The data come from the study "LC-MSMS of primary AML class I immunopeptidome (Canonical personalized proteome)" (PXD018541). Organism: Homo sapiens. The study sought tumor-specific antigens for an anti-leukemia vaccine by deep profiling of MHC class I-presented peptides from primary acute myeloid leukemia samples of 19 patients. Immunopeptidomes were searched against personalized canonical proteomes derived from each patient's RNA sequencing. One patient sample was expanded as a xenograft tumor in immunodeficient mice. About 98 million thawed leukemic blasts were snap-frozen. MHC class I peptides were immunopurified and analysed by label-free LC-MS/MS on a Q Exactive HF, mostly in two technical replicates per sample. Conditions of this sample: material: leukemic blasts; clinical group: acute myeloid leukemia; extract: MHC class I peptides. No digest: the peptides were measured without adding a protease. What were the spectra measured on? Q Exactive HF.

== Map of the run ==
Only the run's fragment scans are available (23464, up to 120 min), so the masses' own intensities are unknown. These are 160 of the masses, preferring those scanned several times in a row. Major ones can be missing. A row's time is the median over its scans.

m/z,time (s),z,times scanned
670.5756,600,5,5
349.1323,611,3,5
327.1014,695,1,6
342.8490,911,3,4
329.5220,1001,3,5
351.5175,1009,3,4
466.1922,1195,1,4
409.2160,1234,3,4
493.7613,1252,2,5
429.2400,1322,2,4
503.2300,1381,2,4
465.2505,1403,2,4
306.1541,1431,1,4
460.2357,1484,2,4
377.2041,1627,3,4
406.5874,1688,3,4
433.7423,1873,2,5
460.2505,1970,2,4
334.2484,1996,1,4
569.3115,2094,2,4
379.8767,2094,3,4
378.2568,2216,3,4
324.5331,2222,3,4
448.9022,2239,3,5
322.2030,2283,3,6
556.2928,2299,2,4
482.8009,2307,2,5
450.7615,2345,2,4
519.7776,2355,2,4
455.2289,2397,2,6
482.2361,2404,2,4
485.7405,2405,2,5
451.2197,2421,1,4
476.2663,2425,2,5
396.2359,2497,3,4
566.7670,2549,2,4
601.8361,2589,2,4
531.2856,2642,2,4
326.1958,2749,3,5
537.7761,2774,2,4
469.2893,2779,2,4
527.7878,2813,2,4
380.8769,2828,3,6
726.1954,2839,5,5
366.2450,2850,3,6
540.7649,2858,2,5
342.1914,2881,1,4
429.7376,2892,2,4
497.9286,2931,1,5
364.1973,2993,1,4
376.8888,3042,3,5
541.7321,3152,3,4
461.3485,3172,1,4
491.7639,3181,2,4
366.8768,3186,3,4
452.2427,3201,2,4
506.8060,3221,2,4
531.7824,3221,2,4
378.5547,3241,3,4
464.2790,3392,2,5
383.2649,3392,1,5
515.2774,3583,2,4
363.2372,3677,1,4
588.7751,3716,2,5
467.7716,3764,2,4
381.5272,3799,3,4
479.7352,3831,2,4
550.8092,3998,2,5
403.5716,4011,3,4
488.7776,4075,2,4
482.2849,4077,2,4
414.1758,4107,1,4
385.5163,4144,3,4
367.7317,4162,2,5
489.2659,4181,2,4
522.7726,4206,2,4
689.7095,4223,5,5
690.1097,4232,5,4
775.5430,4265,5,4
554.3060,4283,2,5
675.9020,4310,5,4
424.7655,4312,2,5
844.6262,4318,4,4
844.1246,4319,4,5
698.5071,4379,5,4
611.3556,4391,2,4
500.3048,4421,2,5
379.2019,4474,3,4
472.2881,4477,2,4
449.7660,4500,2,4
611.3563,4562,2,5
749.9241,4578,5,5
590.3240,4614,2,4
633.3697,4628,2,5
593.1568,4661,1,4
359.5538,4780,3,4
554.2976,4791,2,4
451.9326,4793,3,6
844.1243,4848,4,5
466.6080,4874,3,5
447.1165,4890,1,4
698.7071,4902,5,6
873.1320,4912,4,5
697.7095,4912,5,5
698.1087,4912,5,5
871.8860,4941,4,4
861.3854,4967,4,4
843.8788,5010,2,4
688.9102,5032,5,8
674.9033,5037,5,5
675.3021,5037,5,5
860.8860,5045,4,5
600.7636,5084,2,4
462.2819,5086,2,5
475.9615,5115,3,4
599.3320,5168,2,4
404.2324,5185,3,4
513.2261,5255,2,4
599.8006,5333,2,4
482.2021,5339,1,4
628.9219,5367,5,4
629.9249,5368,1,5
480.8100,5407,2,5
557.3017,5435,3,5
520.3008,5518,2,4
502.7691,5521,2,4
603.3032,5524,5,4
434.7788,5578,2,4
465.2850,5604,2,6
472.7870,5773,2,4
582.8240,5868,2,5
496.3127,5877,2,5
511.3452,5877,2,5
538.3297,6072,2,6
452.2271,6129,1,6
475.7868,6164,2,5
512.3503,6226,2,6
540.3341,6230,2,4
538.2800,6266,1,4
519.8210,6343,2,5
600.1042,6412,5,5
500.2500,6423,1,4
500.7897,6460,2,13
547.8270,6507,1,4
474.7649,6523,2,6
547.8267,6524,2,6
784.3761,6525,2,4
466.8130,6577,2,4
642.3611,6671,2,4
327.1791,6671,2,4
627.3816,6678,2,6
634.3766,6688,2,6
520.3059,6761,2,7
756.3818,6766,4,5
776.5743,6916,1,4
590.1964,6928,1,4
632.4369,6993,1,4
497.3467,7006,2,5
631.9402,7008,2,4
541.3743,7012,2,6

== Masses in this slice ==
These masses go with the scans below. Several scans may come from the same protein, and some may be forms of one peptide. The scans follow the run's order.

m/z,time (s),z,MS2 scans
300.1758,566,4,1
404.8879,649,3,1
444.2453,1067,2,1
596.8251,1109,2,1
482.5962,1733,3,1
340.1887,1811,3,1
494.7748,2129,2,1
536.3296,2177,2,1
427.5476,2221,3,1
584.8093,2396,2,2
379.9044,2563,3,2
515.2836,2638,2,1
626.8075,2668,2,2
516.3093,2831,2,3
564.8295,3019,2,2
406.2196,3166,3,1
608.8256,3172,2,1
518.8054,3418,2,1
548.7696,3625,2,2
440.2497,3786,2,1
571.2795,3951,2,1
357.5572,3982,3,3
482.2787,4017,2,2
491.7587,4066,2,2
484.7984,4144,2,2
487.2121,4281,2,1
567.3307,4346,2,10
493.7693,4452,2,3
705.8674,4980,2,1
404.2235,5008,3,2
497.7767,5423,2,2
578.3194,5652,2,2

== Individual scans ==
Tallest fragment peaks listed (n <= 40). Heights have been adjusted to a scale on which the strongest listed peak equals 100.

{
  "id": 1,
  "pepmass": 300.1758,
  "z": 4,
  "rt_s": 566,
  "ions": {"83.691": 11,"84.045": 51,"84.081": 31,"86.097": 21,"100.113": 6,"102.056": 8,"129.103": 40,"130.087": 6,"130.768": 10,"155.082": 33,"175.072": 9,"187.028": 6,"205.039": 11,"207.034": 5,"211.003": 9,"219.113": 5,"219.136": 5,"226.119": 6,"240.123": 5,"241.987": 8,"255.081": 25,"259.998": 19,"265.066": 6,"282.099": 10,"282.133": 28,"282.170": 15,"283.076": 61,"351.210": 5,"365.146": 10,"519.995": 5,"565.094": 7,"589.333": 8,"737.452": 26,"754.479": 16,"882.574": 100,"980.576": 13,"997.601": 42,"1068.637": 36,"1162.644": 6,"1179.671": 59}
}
What it could be:
  EADKPRRLGR	0.90
Protein: Ribosome biogenesis protein NOP53 (NOP53, Q9NZM5)
Peak annotations: 84.045 = imm(E-H2O) | 84.081 = imm(K-NH3) | 86.097 = imm(L/I) | 102.056 = a1 | 737.452 = y6-NH3 | 754.479 = y6 | 882.574 = y7 | 980.576 = y8-NH3 | 997.601 = y8 | 1068.637 = y9

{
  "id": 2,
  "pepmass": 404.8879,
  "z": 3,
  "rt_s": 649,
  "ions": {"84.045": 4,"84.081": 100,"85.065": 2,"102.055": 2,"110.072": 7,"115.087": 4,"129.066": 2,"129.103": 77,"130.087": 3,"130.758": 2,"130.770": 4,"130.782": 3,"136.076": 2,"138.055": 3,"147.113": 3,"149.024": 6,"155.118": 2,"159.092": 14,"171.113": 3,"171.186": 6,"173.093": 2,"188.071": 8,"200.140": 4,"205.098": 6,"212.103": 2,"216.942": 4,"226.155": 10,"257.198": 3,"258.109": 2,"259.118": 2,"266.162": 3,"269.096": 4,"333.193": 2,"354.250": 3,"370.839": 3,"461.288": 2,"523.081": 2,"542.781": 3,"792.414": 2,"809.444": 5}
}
What it could be:
  KSSTPNHKKW	0.90
Protein: DNA topoisomerase 2-alpha (TOP2A, P11388)
Peak annotations: 84.081 = imm(K-NH3) | 110.072 = imm(H) | 159.092 = imm(W) | 205.098 = y1 | 333.193 = y2 | 461.288 = y3 | 542.781 = y9²⁺ | 792.414 = y6-NH3 | 809.444 = y6

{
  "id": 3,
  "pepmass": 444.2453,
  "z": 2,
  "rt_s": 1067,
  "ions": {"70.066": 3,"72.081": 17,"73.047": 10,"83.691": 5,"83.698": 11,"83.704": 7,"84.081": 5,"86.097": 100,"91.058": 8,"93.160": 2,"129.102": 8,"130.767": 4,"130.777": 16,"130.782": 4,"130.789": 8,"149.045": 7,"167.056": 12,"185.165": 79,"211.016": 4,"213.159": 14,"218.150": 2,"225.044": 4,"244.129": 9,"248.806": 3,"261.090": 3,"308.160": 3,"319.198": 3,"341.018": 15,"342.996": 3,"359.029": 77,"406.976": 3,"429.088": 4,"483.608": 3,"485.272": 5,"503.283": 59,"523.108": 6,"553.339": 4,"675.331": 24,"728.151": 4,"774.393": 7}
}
What it could be:
  IVGDPSTAK	0.99
Protein: DNA replication licensing factor MCM6 (MCM6, Q14566)
Peak annotations: 70.066 = imm(P) | 72.081 = imm(V) | 84.081 = imm(K-NH3) | 86.097 = imm(L/I) | 129.102 = y1-H2O | 185.165 = a2 | 213.159 = b2 | 218.150 = y2 | 319.198 = y3 | 485.272 = y5-H2O | 503.283 = y5 | 675.331 = y7 | 774.393 = y8

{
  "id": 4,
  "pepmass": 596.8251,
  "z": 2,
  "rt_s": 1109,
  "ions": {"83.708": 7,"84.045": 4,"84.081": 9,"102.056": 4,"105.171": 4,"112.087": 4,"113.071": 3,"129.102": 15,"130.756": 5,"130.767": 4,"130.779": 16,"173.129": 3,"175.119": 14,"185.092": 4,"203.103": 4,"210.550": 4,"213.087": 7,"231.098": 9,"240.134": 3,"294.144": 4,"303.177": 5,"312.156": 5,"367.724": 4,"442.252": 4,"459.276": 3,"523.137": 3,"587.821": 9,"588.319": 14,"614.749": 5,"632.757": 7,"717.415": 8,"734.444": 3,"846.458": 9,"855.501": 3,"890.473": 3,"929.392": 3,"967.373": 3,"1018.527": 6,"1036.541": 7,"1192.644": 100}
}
What it could be:
  ETVEKFRQR	0.99
Protein: COMM domain-containing protein 10 (COMMD10, Q9Y6G5)
Peak annotations: 84.045 = imm(E-H2O) | 84.081 = imm(K-NH3) | 102.056 = a1 | 112.087 = imm(R-NH3) | 175.119 = y1 | 203.103 = a2 | 213.087 = b2-H2O | 231.098 = b2 | 303.177 = y2 | 312.156 = b3-H2O | 367.724 = y5²⁺ | 442.252 = y3-NH3 | 459.276 = y3 | 587.821 = precursor-H2O²⁺ | 588.319 = precursor-NH3²⁺ | 717.415 = y5-NH3 | 734.444 = y5 | 846.458 = y6-NH3 | 890.473 = b7 | 1018.527 = b8 | 1192.644 = precursor

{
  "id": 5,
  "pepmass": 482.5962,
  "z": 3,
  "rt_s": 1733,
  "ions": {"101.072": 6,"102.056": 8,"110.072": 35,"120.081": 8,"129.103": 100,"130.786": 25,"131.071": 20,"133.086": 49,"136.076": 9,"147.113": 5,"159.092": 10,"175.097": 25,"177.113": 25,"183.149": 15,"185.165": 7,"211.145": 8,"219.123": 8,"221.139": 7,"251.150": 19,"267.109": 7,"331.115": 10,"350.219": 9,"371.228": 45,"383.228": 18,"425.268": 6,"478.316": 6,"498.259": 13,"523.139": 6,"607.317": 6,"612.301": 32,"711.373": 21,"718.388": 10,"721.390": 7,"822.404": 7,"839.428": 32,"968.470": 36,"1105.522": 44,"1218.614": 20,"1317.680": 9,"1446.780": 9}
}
What it could be:
  KVIHEQVNHRW	0.99
Protein: DNA topoisomerase 2-alpha (TOP2A, P11388)
Peak annotations: 101.072 = imm(Q) | 102.056 = imm(E) | 110.072 = imm(H) | 159.092 = imm(W) | 211.145 = b2-NH3 | 350.219 = internal-VIH | 478.316 = b4 | 498.259 = y3 | 612.301 = y4 | 711.373 = y5 | 718.388 = b6-NH3 | 822.404 = y6-NH3 | 839.428 = y6 | 968.470 = y7 | 1105.522 = y8 | 1218.614 = y9 | 1317.680 = y10

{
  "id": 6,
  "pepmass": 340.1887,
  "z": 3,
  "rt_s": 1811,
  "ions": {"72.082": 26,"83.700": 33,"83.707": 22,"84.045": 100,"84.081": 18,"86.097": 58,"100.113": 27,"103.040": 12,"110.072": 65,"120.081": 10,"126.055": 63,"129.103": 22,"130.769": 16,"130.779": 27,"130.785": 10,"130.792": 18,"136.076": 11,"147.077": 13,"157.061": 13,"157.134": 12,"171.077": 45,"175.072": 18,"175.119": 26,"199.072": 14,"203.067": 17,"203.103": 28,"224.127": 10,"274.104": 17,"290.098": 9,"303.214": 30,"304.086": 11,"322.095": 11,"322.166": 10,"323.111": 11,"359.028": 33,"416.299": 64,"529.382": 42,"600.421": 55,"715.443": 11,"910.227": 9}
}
What it could be:
  ESSDALLKR	0.99
Protein: Cell division cycle-associated 7-like protein (CDCA7L, Q96GN5)
Peak annotations: 84.045 = imm(E-H2O) | 84.081 = imm(K-NH3) | 86.097 = imm(L/I) | 175.119 = y1 | 199.072 = b2-H2O | 274.104 = internal-SDA | 290.098 = internal-SSD | 303.214 = y2 | 416.299 = y3 | 529.382 = y4 | 600.421 = y5 | 715.443 = y6

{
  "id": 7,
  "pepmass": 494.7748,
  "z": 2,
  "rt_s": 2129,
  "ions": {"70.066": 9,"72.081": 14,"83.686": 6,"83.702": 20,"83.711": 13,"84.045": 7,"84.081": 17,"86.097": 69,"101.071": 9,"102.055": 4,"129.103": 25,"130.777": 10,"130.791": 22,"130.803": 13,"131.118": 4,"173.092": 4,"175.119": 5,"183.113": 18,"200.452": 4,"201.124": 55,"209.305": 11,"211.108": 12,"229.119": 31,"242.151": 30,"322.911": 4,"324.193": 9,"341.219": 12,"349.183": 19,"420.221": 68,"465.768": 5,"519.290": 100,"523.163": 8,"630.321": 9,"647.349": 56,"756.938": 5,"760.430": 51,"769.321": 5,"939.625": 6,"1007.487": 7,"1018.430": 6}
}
What it could be:
  EVLQVASSR	0.99
Protein: DNA (cytosine-5)-methyltransferase 3A (DNMT3A, Q9Y6K1)
Peak annotations: 72.081 = imm(V) | 84.045 = imm(E-H2O) | 86.097 = imm(L/I) | 101.071 = imm(Q) | 102.055 = a1 | 175.119 = y1 | 201.124 = a2 | 211.108 = b2-H2O | 229.119 = b2 | 242.151 = internal-LQ | 324.193 = b3-H2O | 341.219 = internal-VLQ | 349.183 = y3 | 420.221 = y4 | 519.290 = y5 | 630.321 = y6-NH3 | 647.349 = y6 | 760.430 = y7

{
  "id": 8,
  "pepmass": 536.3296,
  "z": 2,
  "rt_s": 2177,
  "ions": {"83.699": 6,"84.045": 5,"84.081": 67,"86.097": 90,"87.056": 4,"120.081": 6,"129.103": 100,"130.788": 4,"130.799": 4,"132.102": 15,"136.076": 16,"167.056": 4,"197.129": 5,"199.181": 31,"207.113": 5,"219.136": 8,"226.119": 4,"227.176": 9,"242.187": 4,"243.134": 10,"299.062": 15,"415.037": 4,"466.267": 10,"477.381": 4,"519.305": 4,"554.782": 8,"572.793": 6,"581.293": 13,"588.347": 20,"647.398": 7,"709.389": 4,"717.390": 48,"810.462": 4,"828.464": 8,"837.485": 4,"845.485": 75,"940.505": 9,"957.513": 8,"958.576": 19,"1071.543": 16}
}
What it could be:
  ILKEQRATL	0.99
Protein: UAP56-interacting factor (FYTTD1, Q96QD9)
Peak annotations: 84.045 = imm(E-H2O) | 84.081 = imm(K-NH3) | 86.097 = imm(L/I) | 132.102 = y1 | 199.181 = a2 | 227.176 = b2 | 242.187 = internal-LK | 588.347 = y5 | 717.390 = y6 | 828.464 = y7-NH3 | 845.485 = y7 | 958.576 = y8

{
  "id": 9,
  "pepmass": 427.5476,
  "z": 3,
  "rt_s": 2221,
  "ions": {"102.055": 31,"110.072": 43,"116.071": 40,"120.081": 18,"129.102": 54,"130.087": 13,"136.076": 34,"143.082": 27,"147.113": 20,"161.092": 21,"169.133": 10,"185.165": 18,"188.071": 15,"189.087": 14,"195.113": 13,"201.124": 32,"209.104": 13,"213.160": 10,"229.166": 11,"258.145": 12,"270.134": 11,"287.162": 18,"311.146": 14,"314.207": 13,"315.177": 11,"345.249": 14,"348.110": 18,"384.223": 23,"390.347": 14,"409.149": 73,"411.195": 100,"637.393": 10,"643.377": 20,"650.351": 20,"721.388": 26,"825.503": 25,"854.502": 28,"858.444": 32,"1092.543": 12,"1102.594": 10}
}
What it could be:
  STYAHAGAFVEK	0.90
Protein: Solute carrier family 12 member 7 (SLC12A7, Q9Y666)
Peak annotations: 102.055 = imm(E) | 110.072 = imm(H) | 120.081 = imm(F) | 129.102 = y1-H2O | 130.087 = y1-NH3 | 136.076 = imm(Y) | 147.113 = y1 | 161.092 = a2 | 189.087 = b2 | 258.145 = y2-H2O | 650.351 = y6 | 721.388 = y7 | 858.444 = y8 | 1092.543 = y10

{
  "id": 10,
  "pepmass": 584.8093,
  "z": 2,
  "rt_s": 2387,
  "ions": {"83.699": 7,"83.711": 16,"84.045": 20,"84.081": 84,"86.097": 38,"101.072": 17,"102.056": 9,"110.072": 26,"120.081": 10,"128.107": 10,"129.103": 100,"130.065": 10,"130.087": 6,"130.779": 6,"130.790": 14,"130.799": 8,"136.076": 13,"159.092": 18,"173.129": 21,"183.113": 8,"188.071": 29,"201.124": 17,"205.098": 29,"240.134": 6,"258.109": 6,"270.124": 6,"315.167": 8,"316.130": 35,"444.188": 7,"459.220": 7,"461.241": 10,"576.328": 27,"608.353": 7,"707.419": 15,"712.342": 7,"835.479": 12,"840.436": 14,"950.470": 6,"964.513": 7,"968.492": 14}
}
What it could be:
  VTQKHIQEW	0.99
Protein: DNA (cytosine-5)-methyltransferase 3A (DNMT3A, Q9Y6K1)
Peak annotations: 84.045 = imm(E-H2O) | 84.081 = imm(K-NH3) | 86.097 = imm(L/I) | 101.072 = imm(Q) | 102.056 = imm(E) | 110.072 = imm(H) | 159.092 = imm(W) | 173.129 = a2 | 183.113 = b2-H2O | 201.124 = b2 | 205.098 = y1 | 258.109 = internal-QE | 316.130 = y2-H2O | 444.188 = y3-H2O | 576.328 = b5-H2O | 707.419 = b6 | 712.342 = y5 | 835.479 = b7 | 840.436 = y6 | 964.513 = b8 | 968.492 = y7

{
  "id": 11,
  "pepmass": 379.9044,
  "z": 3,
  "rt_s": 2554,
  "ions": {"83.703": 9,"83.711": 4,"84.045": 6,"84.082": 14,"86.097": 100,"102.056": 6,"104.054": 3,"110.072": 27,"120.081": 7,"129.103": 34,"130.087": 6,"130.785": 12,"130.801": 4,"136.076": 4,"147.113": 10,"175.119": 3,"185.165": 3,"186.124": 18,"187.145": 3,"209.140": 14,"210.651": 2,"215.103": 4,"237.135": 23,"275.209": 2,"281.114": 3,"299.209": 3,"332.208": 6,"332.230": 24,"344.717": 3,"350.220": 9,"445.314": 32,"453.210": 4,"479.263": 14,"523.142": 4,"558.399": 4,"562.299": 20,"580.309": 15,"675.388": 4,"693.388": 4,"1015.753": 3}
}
What it could be:
  HVIETLIGKK	0.99
Protein: T-complex protein 1 subunit epsilon (CCT5, P48643)
Peak annotations: 84.045 = imm(E-H2O) | 84.082 = imm(K-NH3) | 86.097 = imm(L/I) | 102.056 = imm(E) | 110.072 = imm(H) | 129.103 = y1-H2O | 130.087 = y1-NH3 | 147.113 = y1 | 186.124 = internal-GK | 209.140 = a2 | 237.135 = b2 | 275.209 = y2 | 299.209 = internal-IGK | 332.208 = b3-H2O | 332.230 = y3 | 350.220 = b3 | 445.314 = y4 | 479.263 = b4 | 558.399 = y5 | 562.299 = b5-H2O | 580.309 = b5 | 675.388 = b6-H2O | 693.388 = b6

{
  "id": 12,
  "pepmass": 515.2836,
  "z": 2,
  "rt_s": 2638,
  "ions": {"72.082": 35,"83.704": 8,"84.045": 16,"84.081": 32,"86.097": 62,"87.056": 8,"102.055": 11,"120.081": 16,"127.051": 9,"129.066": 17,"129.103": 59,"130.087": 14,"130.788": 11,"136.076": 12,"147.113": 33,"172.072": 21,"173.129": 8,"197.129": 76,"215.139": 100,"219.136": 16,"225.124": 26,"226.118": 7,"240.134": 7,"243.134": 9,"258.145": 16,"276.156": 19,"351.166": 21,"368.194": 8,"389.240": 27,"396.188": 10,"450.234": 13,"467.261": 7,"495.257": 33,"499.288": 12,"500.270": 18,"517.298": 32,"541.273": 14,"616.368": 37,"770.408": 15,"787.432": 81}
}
What it could be:
  EIGNVQLEK	0.99
Protein: Kinectin (KTN1, Q86UP2)
Peak annotations: 72.082 = imm(V) | 84.045 = imm(E-H2O) | 84.081 = imm(K-NH3) | 86.097 = imm(L/I) | 87.056 = imm(N) | 102.055 = a1 | 129.103 = y1-H2O | 130.087 = y1-NH3 | 147.113 = y1 | 172.072 = internal-GN | 215.139 = a2 | 225.124 = b2-H2O | 243.134 = b2 | 258.145 = y2-H2O | 276.156 = y2 | 389.240 = y3 | 396.188 = b4-H2O | 495.257 = b5-H2O | 499.288 = y4-H2O | 500.270 = y4-NH3 | 517.298 = y4 | 616.368 = y5 | 770.408 = y7-NH3 | 787.432 = y7

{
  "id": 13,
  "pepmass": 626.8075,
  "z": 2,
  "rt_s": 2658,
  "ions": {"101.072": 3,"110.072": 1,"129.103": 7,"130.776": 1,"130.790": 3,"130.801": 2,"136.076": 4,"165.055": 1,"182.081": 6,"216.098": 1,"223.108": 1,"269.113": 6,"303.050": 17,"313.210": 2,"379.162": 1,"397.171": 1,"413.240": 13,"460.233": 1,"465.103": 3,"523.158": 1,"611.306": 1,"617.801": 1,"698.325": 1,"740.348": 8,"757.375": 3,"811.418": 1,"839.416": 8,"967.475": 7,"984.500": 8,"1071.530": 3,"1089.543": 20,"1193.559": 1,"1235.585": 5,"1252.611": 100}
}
What it could be:
  RRWEEVQSY	0.99
Protein: Kinectin (KTN1, Q86UP2)
Peak annotations: 101.072 = imm(Q) | 136.076 = imm(Y) | 182.081 = y1 | 269.113 = y2 | 313.210 = b2 | 379.162 = y3-H2O | 397.171 = y3 | 611.306 = b4-NH3 | 617.801 = precursor-H2O²⁺ | 740.348 = b5-NH3 | 757.375 = b5 | 839.416 = b6-NH3 | 967.475 = b7-NH3 | 984.500 = b7 | 1071.530 = b8 | 1252.611 = precursor

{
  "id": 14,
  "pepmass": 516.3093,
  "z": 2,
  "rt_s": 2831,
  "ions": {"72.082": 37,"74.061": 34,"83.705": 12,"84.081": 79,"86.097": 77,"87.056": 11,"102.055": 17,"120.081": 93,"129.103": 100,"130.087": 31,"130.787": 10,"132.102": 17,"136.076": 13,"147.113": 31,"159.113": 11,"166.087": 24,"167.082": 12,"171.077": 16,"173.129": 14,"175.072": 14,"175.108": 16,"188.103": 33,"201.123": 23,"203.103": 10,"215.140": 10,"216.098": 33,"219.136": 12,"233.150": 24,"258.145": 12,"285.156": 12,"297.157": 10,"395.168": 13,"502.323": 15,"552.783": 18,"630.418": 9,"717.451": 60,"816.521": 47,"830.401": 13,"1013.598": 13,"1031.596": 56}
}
What it could be:
  NTVSKLLEK	0.99
Protein: Caveolae-associated protein 1 (CAVIN1, Q6NZI2) (or a close relative)
Peak annotations: 72.082 = imm(V) | 74.061 = imm(T) | 84.081 = imm(K-NH3) | 86.097 = imm(L/I) | 87.056 = a1 | 102.055 = imm(E) | 129.103 = y1-H2O | 130.087 = y1-NH3 | 147.113 = y1 | 188.103 = a2 | 216.098 = b2 | 258.145 = y2-H2O | 297.157 = b3-H2O | 502.323 = y4 | 630.418 = y5 | 717.451 = y6 | 816.521 = y7

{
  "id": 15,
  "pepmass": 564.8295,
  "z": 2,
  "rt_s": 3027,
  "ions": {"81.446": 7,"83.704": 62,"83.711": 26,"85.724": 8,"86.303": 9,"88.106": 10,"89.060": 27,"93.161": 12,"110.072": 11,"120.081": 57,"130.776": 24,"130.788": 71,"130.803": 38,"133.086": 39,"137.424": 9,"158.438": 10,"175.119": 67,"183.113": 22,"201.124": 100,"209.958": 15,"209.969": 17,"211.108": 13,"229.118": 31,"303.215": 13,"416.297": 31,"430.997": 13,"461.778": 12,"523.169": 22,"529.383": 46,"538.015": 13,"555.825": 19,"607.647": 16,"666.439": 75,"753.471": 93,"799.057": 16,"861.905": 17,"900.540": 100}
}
What it could be:
  EVFSHILKR	0.99
Protein: MHC class II transactivator (CIITA, P33076)
Peak annotations: 110.072 = imm(H) | 120.081 = imm(F) | 175.119 = y1 | 201.124 = a2 | 211.108 = b2-H2O | 229.118 = b2 | 303.215 = y2 | 416.297 = y3 | 529.383 = y4 | 555.825 = precursor-H2O²⁺ | 666.439 = y5 | 753.471 = y6 | 900.540 = y7

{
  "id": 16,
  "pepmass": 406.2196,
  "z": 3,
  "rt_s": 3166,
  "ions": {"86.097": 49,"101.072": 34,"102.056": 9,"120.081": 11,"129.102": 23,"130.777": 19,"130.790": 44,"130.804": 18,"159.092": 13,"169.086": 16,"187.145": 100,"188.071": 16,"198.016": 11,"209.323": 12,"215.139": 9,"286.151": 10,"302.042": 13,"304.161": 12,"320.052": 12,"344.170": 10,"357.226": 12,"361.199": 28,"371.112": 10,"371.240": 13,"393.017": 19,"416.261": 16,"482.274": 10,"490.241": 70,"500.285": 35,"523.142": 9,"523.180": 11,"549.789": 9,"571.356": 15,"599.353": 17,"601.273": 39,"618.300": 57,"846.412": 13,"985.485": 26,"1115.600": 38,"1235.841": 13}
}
What it could be:
  TLREVQERW	0.99
Protein: Microspherule protein 1 (MCRS1, Q96EZ8)
Peak annotations: 86.097 = imm(L/I) | 101.072 = imm(Q) | 102.056 = imm(E) | 159.092 = imm(W) | 187.145 = a2 | 215.139 = b2 | 286.151 = internal-RE | 344.170 = y2-NH3 | 361.199 = y2 | 371.240 = b3 | 482.274 = b4-H2O | 490.241 = y3 | 500.285 = b4 | 549.789 = y8-NH3²⁺ | 571.356 = a5 | 599.353 = b5 | 601.273 = y4-NH3 | 618.300 = y4 | 846.412 = y6 | 985.485 = y7-NH3 | 1115.600 = y8

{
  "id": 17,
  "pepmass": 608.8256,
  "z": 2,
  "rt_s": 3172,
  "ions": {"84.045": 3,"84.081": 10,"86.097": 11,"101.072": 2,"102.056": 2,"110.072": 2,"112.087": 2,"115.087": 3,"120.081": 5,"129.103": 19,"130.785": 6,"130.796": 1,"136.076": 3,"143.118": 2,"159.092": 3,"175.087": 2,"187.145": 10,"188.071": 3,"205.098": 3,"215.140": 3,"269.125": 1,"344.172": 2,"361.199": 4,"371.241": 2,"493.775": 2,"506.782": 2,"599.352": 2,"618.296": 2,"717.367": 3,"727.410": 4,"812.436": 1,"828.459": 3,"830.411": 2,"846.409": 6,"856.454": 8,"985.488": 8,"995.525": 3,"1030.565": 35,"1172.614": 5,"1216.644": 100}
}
The same neutral mass as scan 16, at another charge and at about the same time. Shared peaks include scan 16's b2, b3, b5, y2, y4 and y6.
What it could be:
  TLREVQERW	0.99
Protein: Microspherule protein 1 (MCRS1, Q96EZ8)
Peak annotations: 84.045 = imm(E-H2O) | 86.097 = imm(L/I) | 101.072 = imm(Q) | 102.056 = imm(E) | 112.087 = imm(R-NH3) | 159.092 = imm(W) | 187.145 = a2 | 205.098 = y1 | 215.140 = b2 | 344.172 = y2-NH3 | 361.199 = y2 | 371.241 = b3 | 506.782 = b8²⁺ | 599.352 = b5 | 618.296 = y4 | 717.367 = y5 | 727.410 = b6 | 828.459 = a7 | 846.409 = y6 | 856.454 = b7 | 985.488 = y7-NH3 | 995.525 = b8-NH3 | 1216.644 = precursor

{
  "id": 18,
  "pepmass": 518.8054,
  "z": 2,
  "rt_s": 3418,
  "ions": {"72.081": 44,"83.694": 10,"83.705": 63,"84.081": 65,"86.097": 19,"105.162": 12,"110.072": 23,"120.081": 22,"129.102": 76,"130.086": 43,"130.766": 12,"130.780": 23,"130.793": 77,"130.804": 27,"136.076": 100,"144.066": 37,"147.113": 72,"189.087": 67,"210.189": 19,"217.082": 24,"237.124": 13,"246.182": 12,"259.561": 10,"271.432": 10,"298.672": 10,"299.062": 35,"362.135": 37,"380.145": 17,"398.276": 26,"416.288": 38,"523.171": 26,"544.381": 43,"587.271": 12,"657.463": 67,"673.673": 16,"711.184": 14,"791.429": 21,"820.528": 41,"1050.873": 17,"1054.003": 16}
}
What it could be:
  DTYLKGLVK	0.99
Protein: Extended synaptotagmin-2 (ESYT2, A0FGR8)
Peak annotations: 72.081 = imm(V) | 84.081 = imm(K-NH3) | 86.097 = imm(L/I) | 129.102 = y1-H2O | 130.086 = y1-NH3 | 136.076 = imm(Y) | 147.113 = y1 | 189.087 = a2 | 217.082 = b2 | 246.182 = y2 | 362.135 = b3-H2O | 380.145 = b3 | 398.276 = y4-H2O | 416.288 = y4 | 544.381 = y5 | 657.463 = y6 | 791.429 = b7 | 820.528 = y7

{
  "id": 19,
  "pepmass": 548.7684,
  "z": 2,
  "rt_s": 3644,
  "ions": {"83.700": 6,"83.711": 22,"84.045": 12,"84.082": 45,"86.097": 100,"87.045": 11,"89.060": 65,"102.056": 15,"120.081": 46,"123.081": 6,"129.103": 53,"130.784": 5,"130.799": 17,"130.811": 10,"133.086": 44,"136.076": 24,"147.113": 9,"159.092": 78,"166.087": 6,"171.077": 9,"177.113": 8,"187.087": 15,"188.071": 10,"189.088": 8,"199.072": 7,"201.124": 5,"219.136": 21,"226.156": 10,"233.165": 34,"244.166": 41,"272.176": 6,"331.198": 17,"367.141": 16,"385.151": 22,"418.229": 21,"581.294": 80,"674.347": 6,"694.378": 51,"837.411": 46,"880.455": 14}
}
What it could be:
  ESWLYSSPK	0.99
Protein: SLAIN motif-containing protein 2 (SLAIN2, Q9P270)
Peak annotations: 84.045 = imm(E-H2O) | 84.082 = imm(K-NH3) | 86.097 = imm(L/I) | 102.056 = a1 | 129.103 = y1-H2O | 136.076 = imm(Y) | 147.113 = y1 | 159.092 = imm(W) | 189.088 = a2 | 199.072 = b2-H2O | 226.156 = y2-H2O | 244.166 = y2 | 331.198 = y3 | 385.151 = b3-H2O | 418.229 = y4 | 581.294 = y5 | 694.378 = y6 | 880.455 = y7

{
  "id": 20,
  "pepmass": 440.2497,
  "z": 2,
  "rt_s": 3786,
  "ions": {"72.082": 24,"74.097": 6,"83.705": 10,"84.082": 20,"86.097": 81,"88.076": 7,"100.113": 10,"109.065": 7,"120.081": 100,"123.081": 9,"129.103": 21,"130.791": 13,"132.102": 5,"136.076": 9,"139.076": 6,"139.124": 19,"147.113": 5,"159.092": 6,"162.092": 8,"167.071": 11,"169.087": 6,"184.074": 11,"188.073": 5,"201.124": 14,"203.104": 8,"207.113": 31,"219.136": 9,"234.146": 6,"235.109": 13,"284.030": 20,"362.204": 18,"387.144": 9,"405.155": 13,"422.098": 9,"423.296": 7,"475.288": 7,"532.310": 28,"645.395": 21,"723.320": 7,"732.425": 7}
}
What it could be:
  FSLGIGASK	0.98
Protein: Nuclear pore glycoprotein p62 (NUP62, P37198)
Peak annotations: 84.082 = imm(K-NH3) | 86.097 = imm(L/I) | 120.081 = imm(F) | 129.103 = y1-H2O | 147.113 = y1 | 201.124 = internal-SL | 207.113 = a2 | 234.146 = y2 | 235.109 = b2 | 362.204 = y4 | 475.288 = y5 | 532.310 = y6 | 645.395 = y7 | 732.425 = y8

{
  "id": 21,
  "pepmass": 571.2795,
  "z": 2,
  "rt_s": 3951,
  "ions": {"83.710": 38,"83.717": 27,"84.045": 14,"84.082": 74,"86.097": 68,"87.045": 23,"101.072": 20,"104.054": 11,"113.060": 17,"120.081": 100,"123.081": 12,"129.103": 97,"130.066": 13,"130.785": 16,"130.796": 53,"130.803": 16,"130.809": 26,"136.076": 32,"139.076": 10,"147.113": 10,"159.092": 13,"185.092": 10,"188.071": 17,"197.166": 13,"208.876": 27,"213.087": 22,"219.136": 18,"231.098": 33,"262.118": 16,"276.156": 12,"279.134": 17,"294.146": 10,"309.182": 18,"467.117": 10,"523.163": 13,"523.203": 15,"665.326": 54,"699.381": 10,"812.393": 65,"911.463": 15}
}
What it could be:
  ETVFNFQEK	0.99
Protein: Cytoplasmic dynein 1 heavy chain 1 (DYNC1H1, Q14204)
Peak annotations: 84.045 = imm(E-H2O) | 84.082 = imm(K-NH3) | 101.072 = imm(Q) | 120.081 = imm(F) | 129.103 = y1-H2O | 147.113 = y1 | 213.087 = b2-H2O | 231.098 = b2 | 276.156 = y2 | 665.326 = y5 | 812.393 = y6 | 911.463 = y7

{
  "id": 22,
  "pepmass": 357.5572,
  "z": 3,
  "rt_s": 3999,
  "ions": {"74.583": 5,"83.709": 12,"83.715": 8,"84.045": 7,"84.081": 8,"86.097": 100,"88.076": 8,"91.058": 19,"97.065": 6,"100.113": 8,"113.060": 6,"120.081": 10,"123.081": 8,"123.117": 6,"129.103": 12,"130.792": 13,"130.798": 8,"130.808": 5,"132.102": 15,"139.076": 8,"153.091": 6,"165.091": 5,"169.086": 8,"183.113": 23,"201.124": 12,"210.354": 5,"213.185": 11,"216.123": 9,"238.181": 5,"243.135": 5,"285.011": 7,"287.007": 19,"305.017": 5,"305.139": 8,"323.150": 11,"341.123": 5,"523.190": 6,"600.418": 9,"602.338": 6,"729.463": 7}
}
What it could be:
  ELVEALKRL	0.80
Protein: Centrosomal protein of 290 kDa (CEP290, O15078), if the peptide is right
Peak annotations: 84.045 = imm(E-H2O) | 84.081 = imm(K-NH3) | 86.097 = imm(L/I) | 132.102 = y1 | 243.135 = b2 | 600.418 = y5 | 729.463 = y6

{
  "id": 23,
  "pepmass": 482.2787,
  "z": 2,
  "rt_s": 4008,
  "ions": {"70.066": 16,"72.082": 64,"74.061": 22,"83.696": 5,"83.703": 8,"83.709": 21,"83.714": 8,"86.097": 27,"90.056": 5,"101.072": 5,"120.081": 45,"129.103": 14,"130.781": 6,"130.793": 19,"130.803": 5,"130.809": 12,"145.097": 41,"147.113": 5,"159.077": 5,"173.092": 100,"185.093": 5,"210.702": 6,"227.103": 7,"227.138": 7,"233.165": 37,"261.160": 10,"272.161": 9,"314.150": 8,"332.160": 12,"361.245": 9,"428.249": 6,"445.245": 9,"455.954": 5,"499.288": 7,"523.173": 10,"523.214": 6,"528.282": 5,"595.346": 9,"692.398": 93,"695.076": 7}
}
What it could be:
  TAVPSFLTK	0.98
Protein: UAP56-interacting factor (FYTTD1, Q96QD9)
Peak annotations: 70.066 = imm(P) | 72.082 = imm(V) | 74.061 = a1 | 86.097 = imm(L/I) | 120.081 = imm(F) | 129.103 = y1-H2O | 145.097 = a2 | 147.113 = y1 | 173.092 = b2 | 185.093 = internal-PS | 233.165 = internal-FL-CO | 261.160 = internal-FL | 272.161 = b3 | 314.150 = internal-PSF-H2O | 332.160 = internal-PSF | 361.245 = y3 | 445.245 = internal-PSFL | 595.346 = y5 | 692.398 = y6

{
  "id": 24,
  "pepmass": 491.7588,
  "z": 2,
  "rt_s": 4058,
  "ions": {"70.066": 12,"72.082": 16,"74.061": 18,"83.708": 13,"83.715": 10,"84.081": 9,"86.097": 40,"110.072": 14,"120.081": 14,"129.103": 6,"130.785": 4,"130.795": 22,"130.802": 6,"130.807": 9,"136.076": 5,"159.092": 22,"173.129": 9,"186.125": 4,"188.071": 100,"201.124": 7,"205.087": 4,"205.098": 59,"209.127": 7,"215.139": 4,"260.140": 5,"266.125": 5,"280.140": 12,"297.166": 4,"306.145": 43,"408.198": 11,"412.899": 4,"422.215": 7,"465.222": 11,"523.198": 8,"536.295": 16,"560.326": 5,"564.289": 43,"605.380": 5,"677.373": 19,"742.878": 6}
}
What it could be:
  AAHQGVITW	0.99
Protein: Receptor-type tyrosine-protein phosphatase C (PTPRC, P08575)
Peak annotations: 72.082 = imm(V) | 74.061 = imm(T) | 86.097 = imm(L/I) | 110.072 = imm(H) | 159.092 = imm(W) | 205.098 = y1 | 215.139 = internal-IT | 266.125 = internal-HQ | 280.140 = b3 | 306.145 = y2 | 408.198 = b4 | 422.215 = internal-HQGV | 465.222 = b5 | 536.295 = a6 | 564.289 = b6 | 677.373 = b7

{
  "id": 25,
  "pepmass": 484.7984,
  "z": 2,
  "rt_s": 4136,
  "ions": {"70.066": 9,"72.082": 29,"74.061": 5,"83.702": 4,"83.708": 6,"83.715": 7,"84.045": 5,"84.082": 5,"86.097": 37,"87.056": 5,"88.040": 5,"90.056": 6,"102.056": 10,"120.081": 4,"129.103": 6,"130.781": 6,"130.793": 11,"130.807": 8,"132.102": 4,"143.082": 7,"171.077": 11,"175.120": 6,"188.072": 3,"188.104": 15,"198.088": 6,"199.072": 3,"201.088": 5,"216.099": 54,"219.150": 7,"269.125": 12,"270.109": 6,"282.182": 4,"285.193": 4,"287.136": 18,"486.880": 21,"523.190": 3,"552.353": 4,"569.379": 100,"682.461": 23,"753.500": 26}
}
What it could be:
  NTALPLALR	0.99
Protein: AP-5 complex subunit zeta-1 (AP5Z1, O43299)
Peak annotations: 70.066 = imm(P) | 74.061 = imm(T) | 86.097 = imm(L/I) | 87.056 = a1 | 175.120 = y1 | 188.104 = a2 | 198.088 = b2-H2O | 199.072 = b2-NH3 | 216.099 = b2 | 269.125 = b3-H2O | 270.109 = b3-NH3 | 282.182 = internal-ALP | 285.193 = y5²⁺ | 287.136 = b3 | 552.353 = y5-NH3 | 569.379 = y5 | 682.461 = y6 | 753.500 = y7

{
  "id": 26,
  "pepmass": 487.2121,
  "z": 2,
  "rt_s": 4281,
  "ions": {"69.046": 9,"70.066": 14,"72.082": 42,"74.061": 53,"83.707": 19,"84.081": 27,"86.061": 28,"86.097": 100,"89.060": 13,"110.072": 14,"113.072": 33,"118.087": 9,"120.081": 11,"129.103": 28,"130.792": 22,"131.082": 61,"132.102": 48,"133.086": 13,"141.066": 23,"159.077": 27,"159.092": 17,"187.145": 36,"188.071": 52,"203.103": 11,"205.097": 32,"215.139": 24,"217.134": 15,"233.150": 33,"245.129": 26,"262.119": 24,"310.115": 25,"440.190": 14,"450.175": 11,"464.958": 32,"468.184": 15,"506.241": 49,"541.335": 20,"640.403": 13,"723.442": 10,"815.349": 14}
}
What it could be:
  GTDGHPFGW	0.99
Protein: Glutamine synthetase (GLUL, P15104)
Peak annotations: 70.066 = imm(P) | 74.061 = imm(T) | 110.072 = imm(H) | 120.081 = imm(F) | 131.082 = a2 | 141.066 = b2-H2O | 159.077 = b2 | 159.092 = imm(W) | 205.097 = y1 | 262.119 = y2 | 310.115 = internal-DGH | 440.190 = a5 | 450.175 = b5-H2O | 468.184 = b5 | 506.241 = y4 | 815.349 = y7

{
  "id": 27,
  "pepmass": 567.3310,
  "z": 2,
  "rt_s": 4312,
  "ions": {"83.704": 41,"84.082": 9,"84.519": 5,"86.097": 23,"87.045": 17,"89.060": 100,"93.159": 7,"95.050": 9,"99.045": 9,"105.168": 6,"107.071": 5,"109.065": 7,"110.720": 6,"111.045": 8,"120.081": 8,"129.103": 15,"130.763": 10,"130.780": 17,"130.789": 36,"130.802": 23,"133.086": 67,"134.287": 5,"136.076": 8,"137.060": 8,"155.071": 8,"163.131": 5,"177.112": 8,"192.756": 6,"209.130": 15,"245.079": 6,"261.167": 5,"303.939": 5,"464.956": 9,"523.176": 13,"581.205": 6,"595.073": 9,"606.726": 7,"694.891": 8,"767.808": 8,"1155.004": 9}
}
What it could be: none found

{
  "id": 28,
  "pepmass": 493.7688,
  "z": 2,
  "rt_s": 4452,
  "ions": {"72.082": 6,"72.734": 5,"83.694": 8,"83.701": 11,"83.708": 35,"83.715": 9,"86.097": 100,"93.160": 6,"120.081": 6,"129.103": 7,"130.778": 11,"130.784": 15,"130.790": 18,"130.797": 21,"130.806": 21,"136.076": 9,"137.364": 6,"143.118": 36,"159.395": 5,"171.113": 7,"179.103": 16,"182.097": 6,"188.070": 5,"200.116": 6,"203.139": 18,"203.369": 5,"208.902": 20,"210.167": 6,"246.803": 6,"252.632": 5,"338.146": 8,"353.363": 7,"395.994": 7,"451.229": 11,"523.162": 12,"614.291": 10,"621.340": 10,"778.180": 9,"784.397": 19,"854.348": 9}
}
What it could be: unidentified

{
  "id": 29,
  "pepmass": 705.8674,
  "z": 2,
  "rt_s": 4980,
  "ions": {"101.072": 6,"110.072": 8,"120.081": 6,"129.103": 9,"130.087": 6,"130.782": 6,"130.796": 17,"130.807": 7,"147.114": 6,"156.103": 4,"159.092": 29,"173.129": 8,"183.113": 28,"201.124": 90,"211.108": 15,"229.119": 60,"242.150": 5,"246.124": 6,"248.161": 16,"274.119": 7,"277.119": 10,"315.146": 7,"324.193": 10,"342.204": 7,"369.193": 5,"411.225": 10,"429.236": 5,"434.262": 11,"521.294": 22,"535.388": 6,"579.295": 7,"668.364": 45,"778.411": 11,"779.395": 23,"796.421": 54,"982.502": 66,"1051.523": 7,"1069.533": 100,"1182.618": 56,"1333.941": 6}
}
What it could be:
  EVLSWQFSSVTK	0.99
Protein: Signal transducer and activator of transcription 1-alpha/beta (STAT1, P42224)
Peak annotations: 101.072 = imm(Q) | 120.081 = imm(F) | 129.103 = y1-H2O | 130.087 = y1-NH3 | 147.114 = y1 | 159.092 = imm(W) | 201.124 = a2 | 211.108 = b2-H2O | 229.119 = b2 | 246.124 = internal-SW-CO | 248.161 = y2 | 274.119 = internal-SW | 315.146 = internal-WQ | 324.193 = b3-H2O | 342.204 = b3 | 411.225 = b4-H2O | 429.236 = b4 | 434.262 = y4 | 521.294 = y5 | 668.364 = y6 | 778.411 = y7-H2O | 779.395 = y7-NH3 | 796.421 = y7 | 982.502 = y8 | 1051.523 = y9-H2O | 1069.533 = y9 | 1182.618 = y10

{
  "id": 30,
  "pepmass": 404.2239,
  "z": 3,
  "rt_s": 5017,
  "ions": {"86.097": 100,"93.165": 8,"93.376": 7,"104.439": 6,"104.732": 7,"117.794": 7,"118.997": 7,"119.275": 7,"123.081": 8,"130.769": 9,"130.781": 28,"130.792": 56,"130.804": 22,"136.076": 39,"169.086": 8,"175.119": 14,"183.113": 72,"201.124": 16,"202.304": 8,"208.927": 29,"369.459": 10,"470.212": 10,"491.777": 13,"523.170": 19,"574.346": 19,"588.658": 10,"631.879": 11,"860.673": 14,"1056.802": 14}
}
What it could be: no peptide assigned

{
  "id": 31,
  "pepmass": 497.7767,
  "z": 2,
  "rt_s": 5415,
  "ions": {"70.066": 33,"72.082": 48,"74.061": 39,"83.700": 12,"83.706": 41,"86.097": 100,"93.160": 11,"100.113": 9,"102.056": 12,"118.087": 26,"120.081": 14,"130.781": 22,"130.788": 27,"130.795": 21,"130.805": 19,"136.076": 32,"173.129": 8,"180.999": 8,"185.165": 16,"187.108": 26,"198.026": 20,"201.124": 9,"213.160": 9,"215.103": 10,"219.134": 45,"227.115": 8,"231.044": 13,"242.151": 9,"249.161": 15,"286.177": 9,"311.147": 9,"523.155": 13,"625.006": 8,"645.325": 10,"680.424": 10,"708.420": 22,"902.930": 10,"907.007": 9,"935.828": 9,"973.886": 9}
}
What it could be: none found

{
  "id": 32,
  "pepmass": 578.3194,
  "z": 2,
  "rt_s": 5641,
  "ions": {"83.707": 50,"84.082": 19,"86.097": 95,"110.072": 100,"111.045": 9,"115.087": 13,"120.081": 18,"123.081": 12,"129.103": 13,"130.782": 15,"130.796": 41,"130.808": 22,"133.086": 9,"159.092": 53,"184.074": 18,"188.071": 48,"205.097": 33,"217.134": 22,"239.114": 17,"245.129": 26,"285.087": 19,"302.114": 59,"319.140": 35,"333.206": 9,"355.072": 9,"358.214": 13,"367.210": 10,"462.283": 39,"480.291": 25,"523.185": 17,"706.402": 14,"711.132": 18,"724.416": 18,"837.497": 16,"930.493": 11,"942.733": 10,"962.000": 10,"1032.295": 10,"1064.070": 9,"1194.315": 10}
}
What it could be:
  HTKIPFINW	0.99
Protein: Proteolipid protein 2 (PLP2, Q04941)
Peak annotations: 84.082 = imm(K-NH3) | 86.097 = imm(L/I) | 110.072 = imm(H) | 120.081 = imm(F) | 159.092 = imm(W) | 205.097 = y1 | 217.134 = internal-PF-CO | 239.114 = b2 | 245.129 = internal-PF | 302.114 = y2-NH3 | 319.140 = y2 | 358.214 = internal-IPF | 367.210 = b3 | 462.283 = b4-H2O | 480.291 = b4 | 706.402 = b6-H2O | 724.416 = b6 | 837.497 = b7

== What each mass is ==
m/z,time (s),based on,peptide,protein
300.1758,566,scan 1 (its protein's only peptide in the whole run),EADKPRRLGR,NOP53 (rests on one peptide)
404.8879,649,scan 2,KSSTPNHKKW,TOP2A
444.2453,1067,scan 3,IVGDPSTAK,MCM6
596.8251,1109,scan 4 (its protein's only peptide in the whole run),ETVEKFRQR,COMMD10 (rests on one peptide)
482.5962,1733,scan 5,KVIHEQVNHRW,TOP2A
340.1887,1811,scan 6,ESSDALLKR,CDCA7L
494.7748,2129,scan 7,EVLQVASSR,DNMT3A
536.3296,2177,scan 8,ILKEQRATL,FYTTD1
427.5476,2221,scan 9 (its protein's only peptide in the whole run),STYAHAGAFVEK,SLC12A7 (rests on one peptide)
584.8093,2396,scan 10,VTQKHIQEW,DNMT3A
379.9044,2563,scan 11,HVIETLIGKK,CCT5
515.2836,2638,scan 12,EIGNVQLEK,KTN1
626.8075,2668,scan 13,RRWEEVQSY,KTN1
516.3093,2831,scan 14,NTVSKLLEK,CAVIN1 (or a close relative)
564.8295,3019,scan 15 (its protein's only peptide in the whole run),EVFSHILKR,CIITA (rests on one peptide)
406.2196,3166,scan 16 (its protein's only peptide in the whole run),TLREVQERW,MCRS1 (rests on one peptide)
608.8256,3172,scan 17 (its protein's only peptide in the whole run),TLREVQERW,MCRS1 (rests on one peptide)
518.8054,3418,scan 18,DTYLKGLVK,ESYT2
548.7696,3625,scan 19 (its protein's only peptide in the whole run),ESWLYSSPK,SLAIN2 (rests on one peptide)
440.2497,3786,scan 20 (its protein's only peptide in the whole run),FSLGIGASK,NUP62 (rests on one peptide)
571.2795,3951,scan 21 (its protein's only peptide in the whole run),ETVFNFQEK,DYNC1H1 (rests on one peptide)
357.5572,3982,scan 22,ELVEALKRL (uncertain),"CEP290, if the peptide is right"
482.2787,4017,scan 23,TAVPSFLTK,FYTTD1
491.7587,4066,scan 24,AAHQGVITW,PTPRC
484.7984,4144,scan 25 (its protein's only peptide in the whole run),NTALPLALR,AP5Z1 (rests on one peptide)
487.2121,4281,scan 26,GTDGHPFGW,GLUL
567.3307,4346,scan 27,unlabelled,-
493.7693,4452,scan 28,unlabelled,-
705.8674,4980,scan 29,EVLSWQFSSVTK,STAT1
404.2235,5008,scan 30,unlabelled,-
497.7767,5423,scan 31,unlabelled,-
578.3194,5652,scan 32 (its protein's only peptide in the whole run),HTKIPFINW,PLP2 (rests on one peptide)

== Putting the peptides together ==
- Scans 2 and 5: 2 peptides of DNA topoisomerase 2-alpha (TOP2A, P11388). These scans cover residues 287-297 and 599-608 of its 1531 residues.
- Scans 7 and 10: 2 peptides of DNA (cytosine-5)-methyltransferase 3A (DNMT3A, Q9Y6K1). These scans cover residues 371-379 and 690-698 of its 912 residues.
- Scans 8 and 23: 2 peptides of UAP56-interacting factor (FYTTD1, Q96QD9). These scans cover residues 253-261 and 297-305 of its 318 residues.
- Scans 12 and 13: 2 peptides of Kinectin (KTN1, Q86UP2). These scans cover residues 495-503 and 844-852 of its 1357 residues.